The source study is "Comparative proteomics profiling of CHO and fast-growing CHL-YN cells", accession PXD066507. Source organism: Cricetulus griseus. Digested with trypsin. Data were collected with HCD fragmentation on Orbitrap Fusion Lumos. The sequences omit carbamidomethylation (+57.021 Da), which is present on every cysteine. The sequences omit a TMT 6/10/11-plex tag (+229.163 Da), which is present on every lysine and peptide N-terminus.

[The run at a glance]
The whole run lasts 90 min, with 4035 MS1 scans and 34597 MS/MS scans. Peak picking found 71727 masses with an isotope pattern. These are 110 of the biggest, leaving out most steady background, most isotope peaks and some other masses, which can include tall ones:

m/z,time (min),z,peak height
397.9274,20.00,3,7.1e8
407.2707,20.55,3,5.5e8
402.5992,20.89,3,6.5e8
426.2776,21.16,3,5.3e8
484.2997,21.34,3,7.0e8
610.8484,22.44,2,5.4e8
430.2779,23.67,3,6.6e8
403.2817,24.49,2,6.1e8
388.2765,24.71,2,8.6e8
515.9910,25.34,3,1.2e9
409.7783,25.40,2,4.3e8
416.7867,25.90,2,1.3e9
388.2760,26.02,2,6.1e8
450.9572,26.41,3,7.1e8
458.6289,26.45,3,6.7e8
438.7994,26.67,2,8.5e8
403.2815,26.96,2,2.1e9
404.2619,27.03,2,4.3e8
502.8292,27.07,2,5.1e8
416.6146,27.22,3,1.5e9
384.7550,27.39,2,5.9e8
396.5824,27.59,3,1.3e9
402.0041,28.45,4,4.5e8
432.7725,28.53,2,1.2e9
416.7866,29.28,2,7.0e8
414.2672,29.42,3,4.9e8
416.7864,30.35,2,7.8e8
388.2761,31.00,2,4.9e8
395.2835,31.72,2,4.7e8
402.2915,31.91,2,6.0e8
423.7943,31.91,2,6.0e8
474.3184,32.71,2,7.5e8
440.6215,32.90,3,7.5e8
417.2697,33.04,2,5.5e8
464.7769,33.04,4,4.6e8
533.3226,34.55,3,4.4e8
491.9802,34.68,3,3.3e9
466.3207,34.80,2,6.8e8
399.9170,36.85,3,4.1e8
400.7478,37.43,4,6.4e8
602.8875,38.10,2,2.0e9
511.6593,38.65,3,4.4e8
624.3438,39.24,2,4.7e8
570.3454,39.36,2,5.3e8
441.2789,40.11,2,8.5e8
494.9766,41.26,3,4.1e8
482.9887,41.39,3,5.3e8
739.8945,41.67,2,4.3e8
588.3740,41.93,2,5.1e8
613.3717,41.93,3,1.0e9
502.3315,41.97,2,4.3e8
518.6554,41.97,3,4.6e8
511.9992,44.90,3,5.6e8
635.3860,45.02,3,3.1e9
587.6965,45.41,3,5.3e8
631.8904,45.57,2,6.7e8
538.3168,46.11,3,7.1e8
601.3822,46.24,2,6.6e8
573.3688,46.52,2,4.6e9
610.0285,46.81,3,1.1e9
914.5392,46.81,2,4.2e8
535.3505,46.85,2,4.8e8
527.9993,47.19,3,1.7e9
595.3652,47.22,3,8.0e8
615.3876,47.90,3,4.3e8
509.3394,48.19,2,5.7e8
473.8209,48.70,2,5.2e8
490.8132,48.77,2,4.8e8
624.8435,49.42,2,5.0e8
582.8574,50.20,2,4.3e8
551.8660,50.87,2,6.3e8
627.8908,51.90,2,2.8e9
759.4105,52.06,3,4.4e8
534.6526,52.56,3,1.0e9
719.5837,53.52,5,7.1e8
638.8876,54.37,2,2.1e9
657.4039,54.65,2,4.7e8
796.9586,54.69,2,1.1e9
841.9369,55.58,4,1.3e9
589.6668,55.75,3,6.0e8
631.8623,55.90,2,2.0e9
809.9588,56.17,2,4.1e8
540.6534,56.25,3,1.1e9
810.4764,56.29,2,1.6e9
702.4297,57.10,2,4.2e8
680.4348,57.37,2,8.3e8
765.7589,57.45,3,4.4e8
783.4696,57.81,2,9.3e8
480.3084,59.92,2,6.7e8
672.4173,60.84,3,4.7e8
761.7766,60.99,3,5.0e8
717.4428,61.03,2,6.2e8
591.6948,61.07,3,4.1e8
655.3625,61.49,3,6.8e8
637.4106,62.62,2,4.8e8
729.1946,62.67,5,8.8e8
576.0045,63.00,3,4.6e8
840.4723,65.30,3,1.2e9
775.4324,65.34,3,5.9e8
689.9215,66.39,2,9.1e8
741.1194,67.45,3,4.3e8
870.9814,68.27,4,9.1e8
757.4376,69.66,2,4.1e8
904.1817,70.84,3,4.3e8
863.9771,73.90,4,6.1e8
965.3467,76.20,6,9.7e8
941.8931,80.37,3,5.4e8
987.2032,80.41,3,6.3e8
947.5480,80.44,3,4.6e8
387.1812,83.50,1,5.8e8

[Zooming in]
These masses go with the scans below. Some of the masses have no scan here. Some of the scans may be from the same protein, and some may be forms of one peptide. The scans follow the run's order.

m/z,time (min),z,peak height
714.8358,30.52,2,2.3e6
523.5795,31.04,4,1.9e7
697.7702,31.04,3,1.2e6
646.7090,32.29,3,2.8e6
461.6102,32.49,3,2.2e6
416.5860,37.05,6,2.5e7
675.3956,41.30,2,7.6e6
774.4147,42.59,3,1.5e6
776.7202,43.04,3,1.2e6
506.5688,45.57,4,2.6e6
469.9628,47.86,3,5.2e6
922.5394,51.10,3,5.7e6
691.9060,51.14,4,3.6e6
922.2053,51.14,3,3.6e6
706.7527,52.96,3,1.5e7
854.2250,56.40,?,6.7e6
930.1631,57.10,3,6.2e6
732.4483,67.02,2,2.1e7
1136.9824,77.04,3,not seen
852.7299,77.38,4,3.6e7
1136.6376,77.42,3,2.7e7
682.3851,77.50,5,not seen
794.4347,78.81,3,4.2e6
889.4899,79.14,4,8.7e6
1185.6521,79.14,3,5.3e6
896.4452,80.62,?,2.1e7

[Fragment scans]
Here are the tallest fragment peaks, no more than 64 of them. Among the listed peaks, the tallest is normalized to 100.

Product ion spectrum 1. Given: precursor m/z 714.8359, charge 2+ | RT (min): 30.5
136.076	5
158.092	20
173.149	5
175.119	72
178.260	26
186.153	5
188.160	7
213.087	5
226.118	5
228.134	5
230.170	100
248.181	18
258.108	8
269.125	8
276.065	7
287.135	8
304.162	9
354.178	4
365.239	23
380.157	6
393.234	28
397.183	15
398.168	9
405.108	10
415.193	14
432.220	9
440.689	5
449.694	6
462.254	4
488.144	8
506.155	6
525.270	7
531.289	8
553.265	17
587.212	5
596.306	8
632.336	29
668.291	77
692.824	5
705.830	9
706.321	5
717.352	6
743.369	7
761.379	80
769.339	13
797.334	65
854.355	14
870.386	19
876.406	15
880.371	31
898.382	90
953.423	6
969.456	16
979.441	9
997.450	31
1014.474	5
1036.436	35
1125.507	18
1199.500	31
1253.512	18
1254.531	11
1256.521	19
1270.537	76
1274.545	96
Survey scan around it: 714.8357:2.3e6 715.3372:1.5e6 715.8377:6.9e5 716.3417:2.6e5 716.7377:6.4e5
Plausible peptides:
* YCDETVQER: very high, 99%
Source protein: Protein O-glucosyltransferase 1 (H671_4g13180, A0A061I158)
Identified fragments: y1 = 175.119 | y2 = 304.162 | y3 = 432.220 | y4 = 531.289 | y5 = 632.336 | y6 = 761.379 | y7 = 876.406 | y8 = 1036.436 | b1 = 393.234 | b2 = 553.265 | b3 = 668.291 | b4 = 797.334 | b5 = 898.382 | b6 = 997.450 | b7 = 1125.507 | y1-NH3 = 158.092 | y2-NH3 = 287.135 | y3-NH3 = 415.193 | y6-H2O = 743.369 | b5-H2O = 880.371 | b6-H2O = 979.441 | a1 = 365.239 | a2 = 525.270 | a4 = 769.339 | a5 = 870.386 | a6 = 969.456 | p-H2O++ = 705.830 | p-NH3++ = 706.321 | internal-VQ = 228.134 | internal-QE = 258.108 | internal-CD = 276.065 | internal-CDE = 405.108 | internal-CDET = 506.155 | immonium Y = 136.076 | whole tag = 230.170

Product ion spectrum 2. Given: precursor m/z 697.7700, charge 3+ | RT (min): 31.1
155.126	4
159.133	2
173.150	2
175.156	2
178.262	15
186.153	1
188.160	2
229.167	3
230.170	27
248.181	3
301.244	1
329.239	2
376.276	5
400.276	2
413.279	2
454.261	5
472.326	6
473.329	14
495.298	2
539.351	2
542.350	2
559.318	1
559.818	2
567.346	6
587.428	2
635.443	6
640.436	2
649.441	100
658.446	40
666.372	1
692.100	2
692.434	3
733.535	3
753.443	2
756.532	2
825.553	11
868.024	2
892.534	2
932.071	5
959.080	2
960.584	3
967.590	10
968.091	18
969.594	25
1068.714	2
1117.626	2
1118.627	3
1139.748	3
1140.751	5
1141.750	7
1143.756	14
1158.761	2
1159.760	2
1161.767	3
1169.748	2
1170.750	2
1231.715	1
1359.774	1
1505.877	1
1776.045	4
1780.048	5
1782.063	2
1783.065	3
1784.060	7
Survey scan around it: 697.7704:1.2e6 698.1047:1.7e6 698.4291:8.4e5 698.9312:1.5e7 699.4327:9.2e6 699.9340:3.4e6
Plausible peptides:
* KGQSEEIQKK: high, 90%
Source protein: Large ribosomal subunit protein eL24 (Rpl24, A0A8C2M7D0)
Identified fragments: y1 = 376.276 | y2 = 733.535 | b1 = 587.428 | b6 = 1117.626 | b6++ = 559.318 | p-NH3+++ = 692.100 | whole tag = 230.170 | p-NH3+++ 13C = 692.434

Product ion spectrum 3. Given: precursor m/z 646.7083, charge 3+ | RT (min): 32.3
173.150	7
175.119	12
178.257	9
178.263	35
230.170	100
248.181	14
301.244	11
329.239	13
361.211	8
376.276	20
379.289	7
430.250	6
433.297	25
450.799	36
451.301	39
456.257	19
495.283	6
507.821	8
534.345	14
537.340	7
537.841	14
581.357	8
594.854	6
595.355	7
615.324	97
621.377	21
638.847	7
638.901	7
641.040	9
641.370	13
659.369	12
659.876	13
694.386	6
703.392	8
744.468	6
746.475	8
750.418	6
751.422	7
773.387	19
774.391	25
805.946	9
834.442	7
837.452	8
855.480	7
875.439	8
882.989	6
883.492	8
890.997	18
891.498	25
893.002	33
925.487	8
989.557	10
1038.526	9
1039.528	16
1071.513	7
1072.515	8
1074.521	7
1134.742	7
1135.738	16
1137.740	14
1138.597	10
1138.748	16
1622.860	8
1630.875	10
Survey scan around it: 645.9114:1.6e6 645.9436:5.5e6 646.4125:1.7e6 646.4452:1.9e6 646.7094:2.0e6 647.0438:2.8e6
Plausible peptides:
* VKVDNSSESTGK: very high, 99%
Source protein: PHD finger protein 3 (H671_1g2434, A0A061IJH9)
Identified fragments: y1 = 376.276 | y2 = 433.297 | y3 = 534.345 | y4 = 621.377 | y5 = 750.418 | y6 = 837.452 | y8 = 1038.526 | b1 = 329.239 | b4++ = 450.799 | b5++ = 507.821 | b7++ = 594.854 | b8++ = 659.369 | a1 = 301.244 | p-NH3+++ = 641.040 | whole tag = 230.170 | b4++ 13C = 451.301 | b7++ 13C = 595.355 | p-NH3+++ 13C = 641.370 | b8++ 13C = 659.876

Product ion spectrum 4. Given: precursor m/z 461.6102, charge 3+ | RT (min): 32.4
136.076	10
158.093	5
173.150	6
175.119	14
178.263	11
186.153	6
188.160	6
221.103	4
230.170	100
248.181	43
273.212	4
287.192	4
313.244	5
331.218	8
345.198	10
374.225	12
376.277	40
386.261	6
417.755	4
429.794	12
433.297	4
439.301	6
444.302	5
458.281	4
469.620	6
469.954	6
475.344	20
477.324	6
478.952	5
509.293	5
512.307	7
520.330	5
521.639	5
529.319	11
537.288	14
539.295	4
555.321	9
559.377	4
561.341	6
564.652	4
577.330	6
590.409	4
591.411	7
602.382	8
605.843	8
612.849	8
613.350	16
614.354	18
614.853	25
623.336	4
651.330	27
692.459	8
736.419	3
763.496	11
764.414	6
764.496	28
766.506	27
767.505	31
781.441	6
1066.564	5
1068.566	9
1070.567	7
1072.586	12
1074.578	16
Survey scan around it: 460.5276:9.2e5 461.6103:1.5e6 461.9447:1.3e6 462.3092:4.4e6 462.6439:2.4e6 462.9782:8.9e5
Plausible peptides:
* GSYNIKSR: high, 90%
Source protein: Rho GDP-dissociation inhibitor 1 (Arhgdia, G3GXB0)
Identified fragments: y1 = 175.119 | b1 = 287.192 | b2 = 374.225 | b3 = 537.288 | b4 = 651.330 | b5 = 764.414 | b6++ = 561.341 | y1-NH3 = 158.093 | y3-NH3 = 602.382 | a3 = 509.293 | a4 = 623.336 | a5 = 736.419 | immonium Y = 136.076 | whole tag = 230.170

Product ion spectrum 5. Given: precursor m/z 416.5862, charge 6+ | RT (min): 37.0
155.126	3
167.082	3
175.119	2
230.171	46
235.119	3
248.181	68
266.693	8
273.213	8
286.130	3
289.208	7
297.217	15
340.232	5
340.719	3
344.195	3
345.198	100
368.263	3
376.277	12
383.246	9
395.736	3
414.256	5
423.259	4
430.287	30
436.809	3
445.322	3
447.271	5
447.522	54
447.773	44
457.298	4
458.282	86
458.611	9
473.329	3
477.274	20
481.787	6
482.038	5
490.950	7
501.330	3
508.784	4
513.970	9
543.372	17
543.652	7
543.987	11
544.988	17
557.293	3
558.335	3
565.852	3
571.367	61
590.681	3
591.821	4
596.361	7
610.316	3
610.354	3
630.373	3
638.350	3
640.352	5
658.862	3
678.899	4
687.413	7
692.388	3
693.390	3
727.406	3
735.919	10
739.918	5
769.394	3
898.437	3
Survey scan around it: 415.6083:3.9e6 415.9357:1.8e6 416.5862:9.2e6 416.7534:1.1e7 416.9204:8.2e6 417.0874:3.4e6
Plausible peptides: unassigned

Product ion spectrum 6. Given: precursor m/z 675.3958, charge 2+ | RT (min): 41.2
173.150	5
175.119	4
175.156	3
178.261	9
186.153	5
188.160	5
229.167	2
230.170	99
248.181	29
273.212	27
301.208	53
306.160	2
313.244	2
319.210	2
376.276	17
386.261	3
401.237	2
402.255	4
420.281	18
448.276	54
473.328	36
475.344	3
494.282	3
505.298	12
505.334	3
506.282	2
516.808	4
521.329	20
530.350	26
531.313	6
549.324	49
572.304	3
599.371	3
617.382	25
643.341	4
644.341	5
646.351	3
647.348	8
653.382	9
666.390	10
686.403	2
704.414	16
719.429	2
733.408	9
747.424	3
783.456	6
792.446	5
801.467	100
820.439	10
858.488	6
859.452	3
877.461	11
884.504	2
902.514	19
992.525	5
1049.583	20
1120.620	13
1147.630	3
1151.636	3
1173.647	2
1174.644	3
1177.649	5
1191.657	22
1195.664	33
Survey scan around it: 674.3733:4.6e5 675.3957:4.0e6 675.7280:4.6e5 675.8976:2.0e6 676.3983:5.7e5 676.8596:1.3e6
Plausible peptides:
* AFTPSSGPK: very high, 99%
Source protein: Xaa-Pro dipeptidase (Pepd, A0A9J7GL37)
Identified fragments: y1 = 376.276 | y2 = 473.328 | y3 = 530.350 | y4 = 617.382 | y5 = 704.414 | y6 = 801.467 | y6++ = 401.237 | y7 = 902.514 | y8 = 1049.583 | b1 = 301.208 | b2 = 448.276 | b3 = 549.324 | b5 = 733.408 | b6 = 820.439 | b7 = 877.461 | y4-H2O = 599.371 | y5-H2O = 686.403 | y6-H2O = 783.456 | y7-H2O = 884.504 | b3-H2O = 531.313 | b7-H2O = 859.452 | a1 = 273.212 | a2 = 420.281 | a3 = 521.329 | a6 = 792.446 | p-H2O++ = 666.390 | whole tag = 230.170

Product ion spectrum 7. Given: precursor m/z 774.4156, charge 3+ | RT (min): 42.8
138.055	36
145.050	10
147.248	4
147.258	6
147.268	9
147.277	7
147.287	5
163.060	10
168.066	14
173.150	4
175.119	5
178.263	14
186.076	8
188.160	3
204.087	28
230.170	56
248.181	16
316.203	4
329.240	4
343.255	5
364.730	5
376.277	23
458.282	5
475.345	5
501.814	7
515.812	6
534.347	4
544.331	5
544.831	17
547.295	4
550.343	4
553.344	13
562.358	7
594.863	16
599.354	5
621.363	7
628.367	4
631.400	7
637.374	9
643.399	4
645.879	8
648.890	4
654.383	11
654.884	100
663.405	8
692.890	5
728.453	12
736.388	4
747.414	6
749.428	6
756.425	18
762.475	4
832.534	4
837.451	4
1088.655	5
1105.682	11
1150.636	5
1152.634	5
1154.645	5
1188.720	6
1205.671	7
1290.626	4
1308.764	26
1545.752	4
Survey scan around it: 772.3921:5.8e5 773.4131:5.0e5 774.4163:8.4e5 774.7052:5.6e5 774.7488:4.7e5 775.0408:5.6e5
Plausible peptides:
* MGKPSAPQEAEDNMK picked at isotope +1: high, 85%
Source protein: LEM domain-containing protein 2 (Lemd2, A0A9J7EYK2)
Identified fragments: y1 = 376.277 | y3 = 621.363 | y4 = 736.388 | y9 = 1290.626 | y12 = 1545.752 | b6++ = 515.812 | b8++ = 628.367 | b9++ = 692.890 | whole tag = 230.170

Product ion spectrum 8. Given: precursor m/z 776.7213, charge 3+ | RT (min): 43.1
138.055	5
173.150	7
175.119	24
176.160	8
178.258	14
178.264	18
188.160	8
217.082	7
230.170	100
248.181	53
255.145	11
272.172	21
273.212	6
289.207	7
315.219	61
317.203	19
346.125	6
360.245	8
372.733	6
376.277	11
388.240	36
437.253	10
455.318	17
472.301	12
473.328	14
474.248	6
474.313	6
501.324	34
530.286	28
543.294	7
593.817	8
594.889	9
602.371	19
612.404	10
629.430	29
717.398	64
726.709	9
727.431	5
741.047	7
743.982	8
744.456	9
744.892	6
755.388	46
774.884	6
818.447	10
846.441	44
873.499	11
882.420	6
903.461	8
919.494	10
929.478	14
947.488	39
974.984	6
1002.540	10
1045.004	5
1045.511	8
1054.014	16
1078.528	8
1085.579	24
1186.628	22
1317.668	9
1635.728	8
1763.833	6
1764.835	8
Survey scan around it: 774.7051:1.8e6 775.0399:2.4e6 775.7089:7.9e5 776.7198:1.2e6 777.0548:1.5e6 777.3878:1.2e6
Plausible peptides:
* SAITDETMTM(ox)EEDKPR: high, 95%
Source protein: Solute carrier organic anion transporter family member (Slco2a1, A0A8C2MQS9)
Identified fragments: y1 = 175.119 | y2 = 272.172 | y3 = 629.430 | y3++ = 315.219 | y4 = 744.456 | y4++ = 372.733 | y5 = 873.499 | y5++ = 437.253 | y6 = 1002.540 | b1 = 317.203 | b2 = 388.240 | b3 = 501.324 | b4 = 602.371 | b5 = 717.398 | b6 = 846.441 | b7 = 947.488 | b8 = 1078.528 | y2-NH3 = 255.145 | y3-NH3 = 612.404 | y4-NH3 = 727.431 | y7-CH4SO = 1085.579 | y8-CH4SO = 1186.628 | y9-CH4SO = 1317.668 | y13-CH4SO = 1763.833 | b7-H2O = 929.478 | b13-CH4SO = 1635.728 | a1 = 289.207 | a2 = 360.245 | a3 = 473.328 | a6 = 818.447 | a7 = 919.494 | p-CH4SO+++ = 755.388 | internal-TD = 217.082 | internal-TDE = 346.125 | internal-KP = 455.318 | whole tag = 230.170 | y13-CH4SO 13C = 1764.835

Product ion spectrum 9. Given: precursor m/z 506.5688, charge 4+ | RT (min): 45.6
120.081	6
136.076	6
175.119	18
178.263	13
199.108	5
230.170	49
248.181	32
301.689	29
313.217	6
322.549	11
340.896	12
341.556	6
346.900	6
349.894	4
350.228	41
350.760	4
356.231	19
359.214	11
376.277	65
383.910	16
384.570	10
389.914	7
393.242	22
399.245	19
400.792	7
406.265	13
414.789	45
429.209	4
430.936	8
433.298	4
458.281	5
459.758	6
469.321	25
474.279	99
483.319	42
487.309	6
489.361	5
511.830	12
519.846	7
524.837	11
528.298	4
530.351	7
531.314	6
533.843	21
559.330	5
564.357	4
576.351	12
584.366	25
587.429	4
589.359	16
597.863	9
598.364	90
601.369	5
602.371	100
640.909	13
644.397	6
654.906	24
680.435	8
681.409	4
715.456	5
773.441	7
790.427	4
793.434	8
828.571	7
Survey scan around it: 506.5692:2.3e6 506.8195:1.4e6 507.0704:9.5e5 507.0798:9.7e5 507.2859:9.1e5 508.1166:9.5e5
Plausible peptides:
* KLQHTELLPEK: very high, 99%
Source protein: Protein O-glucosyltransferase 1 (H671_4g13180, A0A061I158)
Identified fragments: y1 = 376.277 | y3 = 602.371 | y3++ = 301.689 | y4 = 715.456 | b1 = 587.429 | b2++ = 350.760 | b3 = 828.571 | b3++ = 414.789 | b4++ = 483.319 | b4+++ = 322.549 | b5++ = 533.843 | b5+++ = 356.231 | b6++ = 598.364 | b6+++ = 399.245 | b7++ = 654.906 | y2-H2O = 487.309 | y3-H2O = 584.366 | y5-NH3++ = 406.265 | b5-H2O++ = 524.837 | b6-H2O++ = 589.359 | whole tag = 230.170

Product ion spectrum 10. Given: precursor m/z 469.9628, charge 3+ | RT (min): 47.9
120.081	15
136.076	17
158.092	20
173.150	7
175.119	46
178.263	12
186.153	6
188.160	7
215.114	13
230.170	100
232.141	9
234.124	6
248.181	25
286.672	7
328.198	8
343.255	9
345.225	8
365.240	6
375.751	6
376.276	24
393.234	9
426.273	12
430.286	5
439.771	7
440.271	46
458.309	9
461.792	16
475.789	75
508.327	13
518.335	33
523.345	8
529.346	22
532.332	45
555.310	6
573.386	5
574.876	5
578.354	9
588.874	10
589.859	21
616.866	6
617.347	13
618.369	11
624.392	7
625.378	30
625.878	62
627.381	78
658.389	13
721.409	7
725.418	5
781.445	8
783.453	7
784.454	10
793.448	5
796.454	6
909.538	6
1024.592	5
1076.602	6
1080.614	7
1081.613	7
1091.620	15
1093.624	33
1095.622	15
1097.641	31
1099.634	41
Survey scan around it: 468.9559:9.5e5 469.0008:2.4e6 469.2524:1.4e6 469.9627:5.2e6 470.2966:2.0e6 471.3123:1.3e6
Plausible peptides:
* YKEALLGR: very high, 99%
Source protein: Rho GDP-dissociation inhibitor 1 (Arhgdia, G3GXB0)
Identified fragments: y1 = 175.119 | y2 = 232.141 | y3 = 345.225 | y4 = 458.309 | y5 = 529.346 | y6 = 658.389 | y7++ = 508.327 | b1 = 393.234 | b2++ = 375.751 | b3++ = 440.271 | b4++ = 475.789 | b5++ = 532.332 | b6++ = 588.874 | y1-NH3 = 158.092 | y2-NH3 = 215.114 | y3-NH3 = 328.198 | a1 = 365.240 | immonium Y = 136.076 | whole tag = 230.170

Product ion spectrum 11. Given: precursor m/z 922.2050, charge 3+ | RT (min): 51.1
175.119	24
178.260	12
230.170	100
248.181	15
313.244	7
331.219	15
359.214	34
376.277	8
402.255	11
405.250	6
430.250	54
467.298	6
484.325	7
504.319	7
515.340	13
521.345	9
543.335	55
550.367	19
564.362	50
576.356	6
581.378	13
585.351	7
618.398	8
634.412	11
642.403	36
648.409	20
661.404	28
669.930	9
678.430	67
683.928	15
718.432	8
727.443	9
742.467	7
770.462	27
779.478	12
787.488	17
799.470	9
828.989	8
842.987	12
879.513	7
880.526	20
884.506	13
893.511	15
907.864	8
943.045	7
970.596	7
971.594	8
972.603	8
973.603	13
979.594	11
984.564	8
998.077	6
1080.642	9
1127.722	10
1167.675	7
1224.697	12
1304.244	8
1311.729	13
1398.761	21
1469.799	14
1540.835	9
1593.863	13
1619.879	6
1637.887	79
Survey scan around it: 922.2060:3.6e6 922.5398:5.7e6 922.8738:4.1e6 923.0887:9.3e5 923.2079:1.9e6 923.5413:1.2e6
Plausible peptides:
* EAIVQKPAASSGSTVTTPPPLVR: very high, 99%
Source protein: MAU2 chromatid cohesion factor homolog (H671_1g1165, A0A061IQY6)
Identified fragments: y1 = 175.119 | y4 = 484.325 | y5 = 581.378 | y6 = 678.430 | y7 = 779.478 | y8 = 880.526 | y9 = 979.594 | y10 = 1080.642 | y11 = 1167.675 | y12 = 1224.697 | y13 = 1311.729 | y14 = 1398.761 | y15 = 1469.799 | y16 = 1540.835 | y17 = 1637.887 | y18++ = 998.077 | b1 = 359.214 | b2 = 430.250 | b3 = 543.335 | b4 = 642.403 | b5 = 770.462 | b6 = 1127.722 | b6++ = 564.362 | b8++ = 648.409 | b9++ = 683.928 | b10++ = 727.443 | b12++ = 799.470 | b13++ = 842.987 | b14++ = 893.511 | b15++ = 943.045 | y4-NH3 = 467.298 | y6-NH3 = 661.404 | y17-H2O = 1619.879 | b10-H2O++ = 718.432 | b14-H2O++ = 884.506 | b16-H2O++ = 984.564 | a1 = 331.219 | a2 = 402.255 | a3 = 515.340 | a5 = 742.467 | internal-PPPL = 405.250 | internal-PPPLV = 504.319 | whole tag = 230.170

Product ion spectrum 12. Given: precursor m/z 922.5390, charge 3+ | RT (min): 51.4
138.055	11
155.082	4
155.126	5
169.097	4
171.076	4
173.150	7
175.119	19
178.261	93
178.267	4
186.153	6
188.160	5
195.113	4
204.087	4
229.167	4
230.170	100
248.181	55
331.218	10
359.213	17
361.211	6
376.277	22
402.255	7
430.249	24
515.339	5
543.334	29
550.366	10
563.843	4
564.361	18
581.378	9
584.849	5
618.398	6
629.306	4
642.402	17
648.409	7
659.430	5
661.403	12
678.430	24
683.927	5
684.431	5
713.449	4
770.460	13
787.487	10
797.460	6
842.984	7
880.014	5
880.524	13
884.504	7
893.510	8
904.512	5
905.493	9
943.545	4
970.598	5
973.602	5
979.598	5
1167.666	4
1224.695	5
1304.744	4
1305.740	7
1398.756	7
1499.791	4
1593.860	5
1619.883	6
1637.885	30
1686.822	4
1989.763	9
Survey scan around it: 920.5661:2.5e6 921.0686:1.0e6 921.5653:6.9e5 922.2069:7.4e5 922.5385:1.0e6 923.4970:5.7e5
Plausible peptides:
* EAIVQKPAASSGSTVTTPPPLVR picked at isotope +1: very high, 99%
Source protein: MAU2 chromatid cohesion factor homolog (H671_1g1165, A0A061IQY6)
Identified fragments: y1 = 175.119 | y5 = 581.378 | y6 = 678.430 | y8 = 880.524 | y9 = 979.598 | y11 = 1167.666 | y12 = 1224.695 | y14 = 1398.756 | y17 = 1637.885 | b1 = 359.213 | b2 = 430.249 | b3 = 543.334 | b4 = 642.402 | b5 = 770.460 | b6++ = 564.361 | b8++ = 648.409 | b9++ = 683.927 | b13++ = 842.984 | b14++ = 893.510 | y6-NH3 = 661.403 | y17-H2O = 1619.883 | b14-H2O++ = 884.504 | a1 = 331.218 | a2 = 402.255 | a3 = 515.339 | whole tag = 230.170 | b9++ 13C = 684.431

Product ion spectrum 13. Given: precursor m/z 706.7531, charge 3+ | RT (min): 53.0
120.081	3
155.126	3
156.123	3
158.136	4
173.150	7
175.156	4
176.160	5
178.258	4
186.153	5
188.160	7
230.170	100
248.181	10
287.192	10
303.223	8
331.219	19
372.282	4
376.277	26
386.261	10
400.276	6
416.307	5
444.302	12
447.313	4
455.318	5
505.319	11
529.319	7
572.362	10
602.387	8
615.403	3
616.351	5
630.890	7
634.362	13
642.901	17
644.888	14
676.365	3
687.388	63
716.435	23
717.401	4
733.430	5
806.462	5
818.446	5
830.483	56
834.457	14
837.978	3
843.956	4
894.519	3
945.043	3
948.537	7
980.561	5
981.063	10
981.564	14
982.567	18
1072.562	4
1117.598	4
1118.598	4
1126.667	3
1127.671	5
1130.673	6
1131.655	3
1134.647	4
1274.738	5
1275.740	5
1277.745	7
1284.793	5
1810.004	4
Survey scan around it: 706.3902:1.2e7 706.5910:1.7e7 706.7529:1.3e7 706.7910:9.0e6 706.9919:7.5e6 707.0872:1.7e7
Plausible peptides:
* TIQDFPKPVEEK: very high, 99%
Source protein: Ubiquinol-cytochrome-c reductase complex assembly factor 1 isoform X3 (LOC100754679, A0A9J7G822)
Identified fragments: y1 = 376.277 | y2 = 505.319 | y3 = 634.362 | y4 = 733.430 | y5 = 830.483 | y7 = 1284.793 | y7++ = 642.901 | y8++ = 716.435 | y10++ = 837.978 | y11++ = 894.519 | b1 = 331.219 | b2 = 444.302 | b3 = 572.362 | b4 = 687.388 | b5 = 834.457 | b7++ = 644.888 | y3-H2O = 616.351 | a1 = 303.223 | a2 = 416.307 | a5 = 806.462 | internal-PK = 455.318 | internal-FPK = 602.387 | immonium F = 120.081 | whole tag = 230.170

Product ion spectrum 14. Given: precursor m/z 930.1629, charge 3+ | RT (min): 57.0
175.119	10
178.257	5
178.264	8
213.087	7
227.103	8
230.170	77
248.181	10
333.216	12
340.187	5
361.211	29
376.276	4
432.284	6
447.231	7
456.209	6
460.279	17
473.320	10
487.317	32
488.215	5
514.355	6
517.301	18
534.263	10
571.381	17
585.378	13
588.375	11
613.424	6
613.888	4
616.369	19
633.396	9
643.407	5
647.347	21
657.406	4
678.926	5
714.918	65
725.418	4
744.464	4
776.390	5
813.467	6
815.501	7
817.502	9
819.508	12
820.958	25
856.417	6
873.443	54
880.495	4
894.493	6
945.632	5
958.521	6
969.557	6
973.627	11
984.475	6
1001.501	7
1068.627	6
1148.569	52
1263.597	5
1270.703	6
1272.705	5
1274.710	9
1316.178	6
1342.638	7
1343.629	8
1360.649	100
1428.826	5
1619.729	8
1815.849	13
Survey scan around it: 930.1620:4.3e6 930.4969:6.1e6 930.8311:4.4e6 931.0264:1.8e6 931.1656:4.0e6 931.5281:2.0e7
Plausible peptides:
* MVGVKPVGSDPDFQPELSGAGSR: very high, 99%
Source protein: Thioredoxin-like protein 1 (Txnl1, A0A061ID82)
Identified fragments: y1 = 175.119 | y5 = 447.231 | y6 = 534.263 | y7 = 647.347 | y8 = 776.390 | y9 = 873.443 | y10 = 1001.501 | y11 = 1148.569 | y12 = 1263.597 | y13 = 1360.649 | y16 = 1619.729 | y18 = 1815.849 | b1 = 361.211 | b2 = 460.279 | b3 = 517.301 | b4 = 616.369 | b5 = 973.627 | b5++ = 487.317 | b7++ = 585.378 | b8++ = 613.888 | b9++ = 657.406 | b10 = 1428.826 | b10++ = 714.918 | b12++ = 820.958 | b13++ = 894.493 | b14++ = 958.521 | y9-NH3 = 856.417 | y10-NH3 = 984.475 | y13-H2O = 1342.638 | y13-NH3 = 1343.629 | a1 = 333.216 | a2 = 432.284 | a4 = 588.375 | a5 = 945.632 | internal-DP = 213.087 | internal-PE = 227.103 | internal-PEL = 340.187 | internal-PVGSD = 456.209 | internal-PDFQ = 488.215 | internal-GVK = 514.355 | internal-VGVK = 613.424 | whole tag = 230.170

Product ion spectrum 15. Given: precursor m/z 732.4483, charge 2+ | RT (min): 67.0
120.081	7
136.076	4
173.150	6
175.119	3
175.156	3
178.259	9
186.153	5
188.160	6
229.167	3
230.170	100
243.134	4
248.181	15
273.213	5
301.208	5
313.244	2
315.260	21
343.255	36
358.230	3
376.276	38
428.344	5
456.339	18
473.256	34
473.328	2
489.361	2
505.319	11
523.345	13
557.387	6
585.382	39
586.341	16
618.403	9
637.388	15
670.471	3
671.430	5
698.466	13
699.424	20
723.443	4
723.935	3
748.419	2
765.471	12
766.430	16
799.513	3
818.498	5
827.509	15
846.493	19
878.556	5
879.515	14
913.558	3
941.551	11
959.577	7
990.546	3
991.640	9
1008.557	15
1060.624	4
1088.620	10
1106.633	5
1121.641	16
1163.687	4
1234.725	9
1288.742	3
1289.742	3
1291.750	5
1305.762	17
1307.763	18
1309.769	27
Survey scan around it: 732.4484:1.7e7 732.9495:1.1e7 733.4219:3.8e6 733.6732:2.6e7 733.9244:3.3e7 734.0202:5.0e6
Plausible peptides:
* AGDLLFIEK: very high, 99%
Source protein: Chromatin assembly factor 1 subunit A (Chaf1a, G3HCF9)
Identified fragments: y1 = 376.276 | y2 = 505.319 | y3 = 618.403 | y4 = 765.471 | y5 = 878.556 | y6 = 991.640 | y8 = 1163.687 | b1 = 301.208 | b2 = 358.230 | b3 = 473.256 | b4 = 586.341 | b5 = 699.424 | b6 = 846.493 | b7 = 959.577 | b8 = 1088.620 | a1 = 273.213 | a5 = 671.430 | a6 = 818.498 | a8 = 1060.624 | p-H2O++ = 723.443 | p-NH3++ = 723.935 | immonium F = 120.081 | whole tag = 230.170
Probable second peptide in the scan: LIEIENFK (2+, m/z 732.45): b2 = 456.339 | y2 = 523.345 | b3 = 585.382 | y3 = 637.388 | b4 = 698.466 | y4 = 766.430 | b5 = 827.509 | y5 = 879.515 | b6 = 941.551 | y6 = 1008.557 | y7 = 1121.641

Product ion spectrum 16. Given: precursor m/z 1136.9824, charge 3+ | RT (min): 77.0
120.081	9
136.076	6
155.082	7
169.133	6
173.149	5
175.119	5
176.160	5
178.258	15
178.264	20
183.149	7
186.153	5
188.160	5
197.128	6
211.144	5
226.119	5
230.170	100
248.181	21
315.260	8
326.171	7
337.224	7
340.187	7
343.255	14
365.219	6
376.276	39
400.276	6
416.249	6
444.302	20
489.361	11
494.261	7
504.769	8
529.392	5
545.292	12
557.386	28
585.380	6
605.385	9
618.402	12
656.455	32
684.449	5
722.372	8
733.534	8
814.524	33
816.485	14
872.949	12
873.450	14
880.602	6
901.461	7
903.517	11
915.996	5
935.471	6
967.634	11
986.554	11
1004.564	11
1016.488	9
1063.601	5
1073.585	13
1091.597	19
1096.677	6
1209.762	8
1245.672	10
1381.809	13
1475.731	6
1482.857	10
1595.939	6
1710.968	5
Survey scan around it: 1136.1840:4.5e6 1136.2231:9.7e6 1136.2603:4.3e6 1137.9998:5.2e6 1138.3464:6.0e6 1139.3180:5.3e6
Plausible peptides:
* LTLVCSTSPGPLELDLTGDLESFKK picked at isotope +1: high, 90%
Source protein: Rho GDP-dissociation inhibitor 1 (Arhgdia, G3GXB0)
Identified fragments: y1 = 376.276 | y2 = 733.534 | y3 = 880.602 | y4 = 967.634 | y5 = 1096.677 | y6 = 1209.762 | y6++ = 605.385 | y8 = 1381.809 | y9 = 1482.857 | y10 = 1595.939 | y11 = 1710.968 | b1 = 343.255 | b2 = 444.302 | b3 = 557.386 | b4 = 656.455 | b5 = 816.485 | b6 = 903.517 | b7 = 1004.564 | b8 = 1091.597 | b10 = 1245.672 | b7-H2O = 986.554 | b8-H2O = 1073.585 | a1 = 315.260 | a3 = 529.392 | a8 = 1063.601 | internal-PG = 155.082 | internal-PL-CO = 183.149 | internal-PL = 211.144 | internal-PLE = 340.187 | internal-PGPL = 365.219 | internal-PGPLE = 494.261 | immonium F = 120.081 | whole tag = 230.170

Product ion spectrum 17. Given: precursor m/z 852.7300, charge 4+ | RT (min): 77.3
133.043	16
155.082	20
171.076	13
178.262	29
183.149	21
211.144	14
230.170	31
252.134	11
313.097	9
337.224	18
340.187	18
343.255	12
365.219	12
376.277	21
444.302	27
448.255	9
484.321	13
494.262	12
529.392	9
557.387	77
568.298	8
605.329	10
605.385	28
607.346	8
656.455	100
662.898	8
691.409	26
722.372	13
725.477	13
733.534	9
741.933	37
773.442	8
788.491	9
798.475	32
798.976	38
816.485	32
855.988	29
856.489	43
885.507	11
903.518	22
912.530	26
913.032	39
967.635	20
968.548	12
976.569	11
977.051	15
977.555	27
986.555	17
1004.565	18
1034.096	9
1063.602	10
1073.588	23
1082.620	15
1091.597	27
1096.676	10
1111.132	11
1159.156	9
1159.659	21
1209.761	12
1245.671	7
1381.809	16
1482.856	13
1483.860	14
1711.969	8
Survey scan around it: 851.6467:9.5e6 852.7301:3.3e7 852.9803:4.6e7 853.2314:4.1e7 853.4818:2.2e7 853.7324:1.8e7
Plausible peptides:
* LTLVCSTSPGPLELDLTGDLESFKK: very high, 99%
Source protein: Rho GDP-dissociation inhibitor 1 (Arhgdia, G3GXB0)
Identified fragments: y1 = 376.277 | y2 = 733.534 | y4 = 967.635 | y4++ = 484.321 | y5 = 1096.676 | y6 = 1209.761 | y6++ = 605.385 | y7++ = 662.898 | y8 = 1381.809 | y8++ = 691.409 | y9 = 1482.856 | y9++ = 741.933 | y10++ = 798.475 | y11++ = 855.988 | y12++ = 912.530 | y13++ = 977.051 | y17++ = 1159.156 | b1 = 343.255 | b2 = 444.302 | b3 = 557.387 | b4 = 656.455 | b5 = 816.485 | b6 = 903.518 | b7 = 1004.565 | b8 = 1091.597 | b10 = 1245.671 | b6-H2O = 885.507 | b7-H2O = 986.555 | b8-H2O = 1073.588 | a3 = 529.392 | a5 = 788.491 | a7 = 976.569 | a8 = 1063.602 | internal-PG = 155.082 | internal-PL-CO = 183.149 | internal-PL = 211.144 | internal-PGP = 252.134 | internal-PLE = 340.187 | internal-PGPL = 365.219 | internal-PGPLE = 494.262 | internal-PLELD = 568.298 | internal-PGPLEL = 607.346 | immonium C(cam) = 133.043 | whole tag = 230.170 | y10++ 13C = 798.976 | y11++ 13C = 856.489 | y12++ 13C = 913.032 | y13++ 13C = 977.555 | y17++ 13C = 1159.659 | y9 13C = 1483.860

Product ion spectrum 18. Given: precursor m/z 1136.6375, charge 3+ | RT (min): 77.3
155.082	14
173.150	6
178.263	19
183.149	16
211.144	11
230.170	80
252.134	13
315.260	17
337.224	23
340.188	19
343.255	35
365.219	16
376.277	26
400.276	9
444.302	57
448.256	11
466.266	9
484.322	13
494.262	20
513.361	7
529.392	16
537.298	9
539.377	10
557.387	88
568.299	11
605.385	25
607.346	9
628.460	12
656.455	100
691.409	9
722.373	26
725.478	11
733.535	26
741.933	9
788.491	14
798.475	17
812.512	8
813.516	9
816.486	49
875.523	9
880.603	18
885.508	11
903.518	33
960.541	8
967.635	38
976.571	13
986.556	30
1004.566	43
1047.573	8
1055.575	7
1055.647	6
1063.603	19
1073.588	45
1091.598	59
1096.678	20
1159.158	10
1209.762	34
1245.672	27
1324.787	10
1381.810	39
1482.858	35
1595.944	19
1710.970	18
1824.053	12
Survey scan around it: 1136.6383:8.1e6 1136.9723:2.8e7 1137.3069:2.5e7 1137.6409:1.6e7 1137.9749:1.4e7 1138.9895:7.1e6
Same neutral mass as scan 17, in a different charge state and at about the same time. The peaks in common include scan 17's y6, y6++, y8, y8++, y9, y9++, y10++ and y17++.
Plausible peptides:
* LTLVCSTSPGPLELDLTGDLESFKK: very high, 99%
Source protein: Rho GDP-dissociation inhibitor 1 (Arhgdia, G3GXB0)
Identified fragments: y1 = 376.277 | y2 = 733.535 | y3 = 880.603 | y4 = 967.635 | y4++ = 484.322 | y5 = 1096.678 | y6 = 1209.762 | y6++ = 605.385 | y7 = 1324.787 | y8 = 1381.810 | y8++ = 691.409 | y9 = 1482.858 | y9++ = 741.933 | y10 = 1595.944 | y10++ = 798.475 | y11 = 1710.970 | y12 = 1824.053 | y17++ = 1159.158 | b1 = 343.255 | b2 = 444.302 | b3 = 557.387 | b4 = 656.455 | b5 = 816.486 | b6 = 903.518 | b7 = 1004.566 | b8 = 1091.598 | b10 = 1245.672 | b3-H2O = 539.377 | b6-H2O = 885.508 | b7-H2O = 986.556 | b8-H2O = 1073.588 | a1 = 315.260 | a3 = 529.392 | a4 = 628.460 | a5 = 788.491 | a6 = 875.523 | a7 = 976.571 | a8 = 1063.603 | internal-PG = 155.082 | internal-PL-CO = 183.149 | internal-PL = 211.144 | internal-PGP = 252.134 | internal-PLE = 340.188 | internal-PGPL = 365.219 | internal-PGPLE = 494.262 | internal-PLELD = 568.299 | internal-PGPLEL = 607.346 | whole tag = 230.170

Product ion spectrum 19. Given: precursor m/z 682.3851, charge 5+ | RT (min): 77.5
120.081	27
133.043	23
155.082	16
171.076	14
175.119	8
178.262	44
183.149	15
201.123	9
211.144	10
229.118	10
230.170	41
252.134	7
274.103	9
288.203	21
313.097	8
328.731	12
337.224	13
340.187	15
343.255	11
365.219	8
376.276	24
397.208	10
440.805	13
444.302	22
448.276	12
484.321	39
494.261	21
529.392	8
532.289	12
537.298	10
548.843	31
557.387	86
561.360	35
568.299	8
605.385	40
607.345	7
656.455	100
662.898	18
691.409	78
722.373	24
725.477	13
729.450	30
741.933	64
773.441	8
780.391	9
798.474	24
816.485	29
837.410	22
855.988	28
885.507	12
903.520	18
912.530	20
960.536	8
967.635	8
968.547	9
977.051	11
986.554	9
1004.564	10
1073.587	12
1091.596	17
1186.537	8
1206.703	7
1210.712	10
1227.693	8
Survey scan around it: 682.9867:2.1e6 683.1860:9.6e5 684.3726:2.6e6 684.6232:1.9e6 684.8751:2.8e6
Same neutral mass as scan 18, in a different charge state and at about the same time. The peaks in common include that scan's b8, y1, y4, y4++, y6++, y8++, y9++ and y10++.
Plausible peptides:
* LTLVCSTSPGPLELDLTGDLESFKK: very high, 99%
Source protein: Rho GDP-dissociation inhibitor 1 (Arhgdia, G3GXB0)
Identified fragments: y1 = 376.276 | y3++ = 440.805 | y4 = 967.635 | y4++ = 484.321 | y5++ = 548.843 | y6++ = 605.385 | y7++ = 662.898 | y8++ = 691.409 | y9++ = 741.933 | y10++ = 798.474 | y11++ = 855.988 | y12++ = 912.530 | y13++ = 977.051 | b1 = 343.255 | b2 = 444.302 | b3 = 557.387 | b4 = 656.455 | b5 = 816.485 | b6 = 903.520 | b7 = 1004.564 | b8 = 1091.596 | y13-NH3++ = 968.547 | b6-H2O = 885.507 | b7-H2O = 986.554 | b8-H2O = 1073.587 | a3 = 529.392 | internal-PG = 155.082 | internal-PL-CO = 183.149 | internal-LD-CO = 201.123 | internal-PL = 211.144 | internal-LD = 229.118 | internal-PGP = 252.134 | internal-TGD = 274.103 | internal-PLE = 340.187 | internal-PGPL = 365.219 | internal-GPLE = 397.208 | internal-PGPLE = 494.261 | internal-PLELD = 568.299 | internal-PGPLEL = 607.345 | immonium F = 120.081 | immonium C(cam) = 133.043 | whole tag = 230.170

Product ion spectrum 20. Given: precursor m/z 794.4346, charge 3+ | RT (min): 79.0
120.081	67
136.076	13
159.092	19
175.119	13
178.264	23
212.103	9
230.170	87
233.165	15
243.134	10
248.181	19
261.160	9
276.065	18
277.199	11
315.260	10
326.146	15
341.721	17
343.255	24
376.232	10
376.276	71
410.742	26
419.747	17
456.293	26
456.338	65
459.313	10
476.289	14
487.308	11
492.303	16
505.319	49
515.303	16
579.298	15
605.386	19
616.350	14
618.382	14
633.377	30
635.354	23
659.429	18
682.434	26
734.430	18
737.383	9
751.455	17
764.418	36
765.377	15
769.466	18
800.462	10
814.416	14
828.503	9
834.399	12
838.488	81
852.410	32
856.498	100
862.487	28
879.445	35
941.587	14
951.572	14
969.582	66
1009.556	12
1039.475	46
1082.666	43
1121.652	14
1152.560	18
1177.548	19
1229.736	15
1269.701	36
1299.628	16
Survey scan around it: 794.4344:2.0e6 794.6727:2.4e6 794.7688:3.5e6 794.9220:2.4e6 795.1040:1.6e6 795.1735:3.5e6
Plausible peptides:
* ILPESSILFLCDMQEK: very high, 99%
Source protein: Isochorismatase domain-containing protein 2A isoform X2 (LOC100767490, A0A9J7K9I8)
Identified fragments: y1 = 376.276 | y2 = 505.319 | y3 = 633.377 | y4 = 764.418 | y5 = 879.445 | y6 = 1039.475 | y7 = 1152.560 | y8 = 1299.628 | b1 = 343.255 | b2 = 456.338 | b4 = 682.434 | b5 = 769.466 | b6 = 856.498 | b7 = 969.582 | b8 = 1082.666 | b9 = 1229.736 | y2-H2O = 487.308 | y3-NH3 = 616.350 | b5-H2O = 751.455 | b6-H2O = 838.488 | b7-H2O = 951.572 | a1 = 315.260 | a6 = 828.503 | a7 = 941.587 | internal-LF-CO = 233.165 | internal-LF = 261.160 | internal-CD = 276.065 | immonium F = 120.081 | whole tag = 230.170

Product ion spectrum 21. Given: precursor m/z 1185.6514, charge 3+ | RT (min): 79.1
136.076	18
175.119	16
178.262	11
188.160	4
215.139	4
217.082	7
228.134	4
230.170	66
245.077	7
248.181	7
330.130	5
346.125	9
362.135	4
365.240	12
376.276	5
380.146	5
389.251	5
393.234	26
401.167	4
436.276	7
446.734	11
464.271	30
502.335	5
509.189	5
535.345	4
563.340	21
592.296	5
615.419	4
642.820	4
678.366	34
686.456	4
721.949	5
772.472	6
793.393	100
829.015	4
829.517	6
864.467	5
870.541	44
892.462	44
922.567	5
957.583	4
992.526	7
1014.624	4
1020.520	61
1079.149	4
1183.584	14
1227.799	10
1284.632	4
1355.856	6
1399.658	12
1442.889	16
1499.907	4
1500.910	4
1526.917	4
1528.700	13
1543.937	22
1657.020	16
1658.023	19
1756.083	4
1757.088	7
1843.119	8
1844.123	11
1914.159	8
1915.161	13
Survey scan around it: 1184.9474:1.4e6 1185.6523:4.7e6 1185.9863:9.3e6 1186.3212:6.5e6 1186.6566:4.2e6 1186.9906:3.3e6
Plausible peptides:
* YAVDDVQYTDEIASVLTSQKPSALLTLR: very high, 99%
Source protein: Xaa-Pro dipeptidase (Pepd, A0A9J7GL37)
Identified fragments: y1 = 175.119 | y3 = 389.251 | y4 = 502.335 | y5 = 615.419 | y6 = 686.456 | y8 = 870.541 | y9 = 1227.799 | y10 = 1355.856 | y11 = 1442.889 | y11++ = 721.949 | y12 = 1543.937 | y12++ = 772.472 | y13 = 1657.020 | y13++ = 829.015 | y14 = 1756.083 | y15 = 1843.119 | y16 = 1914.159 | y16++ = 957.583 | b1 = 393.234 | b2 = 464.271 | b3 = 563.340 | b4 = 678.366 | b5 = 793.393 | b6 = 892.462 | b7 = 1020.520 | b8 = 1183.584 | b9 = 1284.632 | b10 = 1399.658 | b11 = 1528.700 | y12-NH3 = 1526.917 | a1 = 365.240 | a2 = 436.276 | a3 = 535.345 | a6 = 864.467 | a7 = 992.526 | internal-LT = 215.139 | internal-TD = 217.082 | internal-VQ = 228.134 | internal-DE = 245.077 | internal-VDD = 330.130 | internal-TDE = 346.125 | internal-YTD-H2O = 362.135 | internal-YTD = 380.146 | internal-AVDD = 401.167 | internal-YTDE = 509.189 | immonium Y = 136.076 | whole tag = 230.170 | y13++ 13C = 829.517 | y13 13C = 1658.023 | y14 13C = 1757.088 | y15 13C = 1844.123 | y16 13C = 1915.161

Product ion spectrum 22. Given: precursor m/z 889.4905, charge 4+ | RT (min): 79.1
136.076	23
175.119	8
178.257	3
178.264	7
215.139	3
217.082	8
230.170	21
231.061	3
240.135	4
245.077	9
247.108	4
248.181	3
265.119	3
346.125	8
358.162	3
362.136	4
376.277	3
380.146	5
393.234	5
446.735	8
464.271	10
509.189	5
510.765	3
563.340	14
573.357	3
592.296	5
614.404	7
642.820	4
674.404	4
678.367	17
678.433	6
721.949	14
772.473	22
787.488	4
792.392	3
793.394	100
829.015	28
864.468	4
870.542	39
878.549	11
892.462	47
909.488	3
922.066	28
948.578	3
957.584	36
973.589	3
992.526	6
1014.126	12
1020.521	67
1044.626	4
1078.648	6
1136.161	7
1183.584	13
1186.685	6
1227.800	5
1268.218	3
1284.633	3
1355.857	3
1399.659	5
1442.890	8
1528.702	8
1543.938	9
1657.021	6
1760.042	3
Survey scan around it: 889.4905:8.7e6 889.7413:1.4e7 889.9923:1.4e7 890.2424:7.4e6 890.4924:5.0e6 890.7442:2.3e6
The same neutral mass as scan 21, in a different charge state and at about the same time. Recurring here: that scan's y10, y11, y11++, y12, y12++, y13, y13++ and y16++.
Plausible peptides:
* YAVDDVQYTDEIASVLTSQKPSALLTLR: very high, 99%
Source protein: Xaa-Pro dipeptidase (Pepd, A0A9J7GL37)
Identified fragments: y1 = 175.119 | y8 = 870.542 | y9 = 1227.800 | y9++ = 614.404 | y10 = 1355.857 | y10++ = 678.433 | y11 = 1442.890 | y11++ = 721.949 | y12 = 1543.938 | y12++ = 772.473 | y13 = 1657.021 | y13++ = 829.015 | y14++ = 878.549 | y15++ = 922.066 | y16++ = 957.584 | y17++ = 1014.126 | y18++ = 1078.648 | y19++ = 1136.161 | y20++ = 1186.685 | y21++ = 1268.218 | b1 = 393.234 | b2 = 464.271 | b3 = 563.340 | b4 = 678.367 | b5 = 793.394 | b6 = 892.462 | b7 = 1020.521 | b8 = 1183.584 | b9 = 1284.633 | b10 = 1399.659 | b11 = 1528.702 | y16-H2O++ = 948.578 | a6 = 864.468 | a7 = 992.526 | internal-LT = 215.139 | internal-TD = 217.082 | internal-DD = 231.061 | internal-DE = 245.077 | internal-YT-H2O = 247.108 | internal-YT = 265.119 | internal-TDE = 346.125 | internal-DEI = 358.162 | internal-YTD-H2O = 362.136 | internal-YTD = 380.146 | internal-YTDE = 509.189 | internal-SQK = 573.357 | internal-TSQK = 674.404 | immonium Y = 136.076 | whole tag = 230.170

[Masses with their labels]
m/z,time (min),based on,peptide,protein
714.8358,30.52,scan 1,YCDETVQER,Protein O-glucosyltransferase 1 (A0A061I158)
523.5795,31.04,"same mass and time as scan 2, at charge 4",KGQSEEIQKK,Rpl24
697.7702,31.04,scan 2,KGQSEEIQKK,Rpl24
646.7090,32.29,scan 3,VKVDNSSESTGK,PHD finger protein 3 (A0A061IJH9)
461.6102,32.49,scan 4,GSYNIKSR,Arhgdia
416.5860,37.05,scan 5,unlabelled,-
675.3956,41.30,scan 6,AFTPSSGPK,Pepd
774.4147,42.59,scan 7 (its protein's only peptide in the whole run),MGKPSAPQEAEDNMK picked at isotope +1,Lemd2 (rests on one peptide)
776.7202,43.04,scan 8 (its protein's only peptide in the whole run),SAITDETMTM(ox)EEDKPR,Slco2a1 (rests on one peptide)
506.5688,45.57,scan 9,KLQHTELLPEK,Protein O-glucosyltransferase 1 (A0A061I158)
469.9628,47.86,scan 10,YKEALLGR,Arhgdia
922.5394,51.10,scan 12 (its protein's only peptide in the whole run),EAIVQKPAASSGSTVTTPPPLVR picked at isotope +1,MAU2 chromatid cohesion factor homolog (A0A061IQY6) (rests on one peptide)
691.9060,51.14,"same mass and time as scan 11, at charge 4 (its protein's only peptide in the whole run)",EAIVQKPAASSGSTVTTPPPLVR,MAU2 chromatid cohesion factor homolog (A0A061IQY6) (rests on one peptide)
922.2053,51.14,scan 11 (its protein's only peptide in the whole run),EAIVQKPAASSGSTVTTPPPLVR,MAU2 chromatid cohesion factor homolog (A0A061IQY6) (rests on one peptide)
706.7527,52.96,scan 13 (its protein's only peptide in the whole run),TIQDFPKPVEEK,Ubiquinol-cytochrome-c reductase complex assembly factor 1 isoform X3 (A0A9J7G822) (rests on one peptide)
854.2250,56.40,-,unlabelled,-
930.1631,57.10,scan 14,MVGVKPVGSDPDFQPELSGAGSR,Txnl1
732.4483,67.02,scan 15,AGDLLFIEK,Chaf1a
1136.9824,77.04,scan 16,LTLVCSTSPGPLELDLTGDLESFKK picked at isotope +1,Arhgdia
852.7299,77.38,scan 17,LTLVCSTSPGPLELDLTGDLESFKK,Arhgdia
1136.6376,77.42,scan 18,LTLVCSTSPGPLELDLTGDLESFKK,Arhgdia
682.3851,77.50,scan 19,LTLVCSTSPGPLELDLTGDLESFKK,Arhgdia
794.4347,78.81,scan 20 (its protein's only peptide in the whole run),ILPESSILFLCDMQEK,Isochorismatase domain-containing protein 2A isoform X2 (A0A9J7K9I8) (rests on one peptide)
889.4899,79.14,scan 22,YAVDDVQYTDEIASVLTSQKPSALLTLR,Pepd
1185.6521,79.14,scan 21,YAVDDVQYTDEIASVLTSQKPSALLTLR,Pepd
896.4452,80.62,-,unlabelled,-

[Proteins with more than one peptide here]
- Scans 1 and 9: 2 peptides of Protein O-glucosyltransferase 1 (H671_4g13180, A0A061I158). These scans cover residues 372-380 and 399-409 of its 445 residues.
- Scans 4, 10, 16, 17, 18 and 19: 3 peptides of Rho GDP-dissociation inhibitor 1 (Arhgdia, G3GXB0). These scans cover residues 51-58, 75-99 and 173-180 of its 204 residues.
- Scans 6, 21 and 22: 2 peptides of Xaa-Pro dipeptidase (Pepd, A0A9J7GL37). These scans cover residues 125-152 and 489-497 of its 501 residues.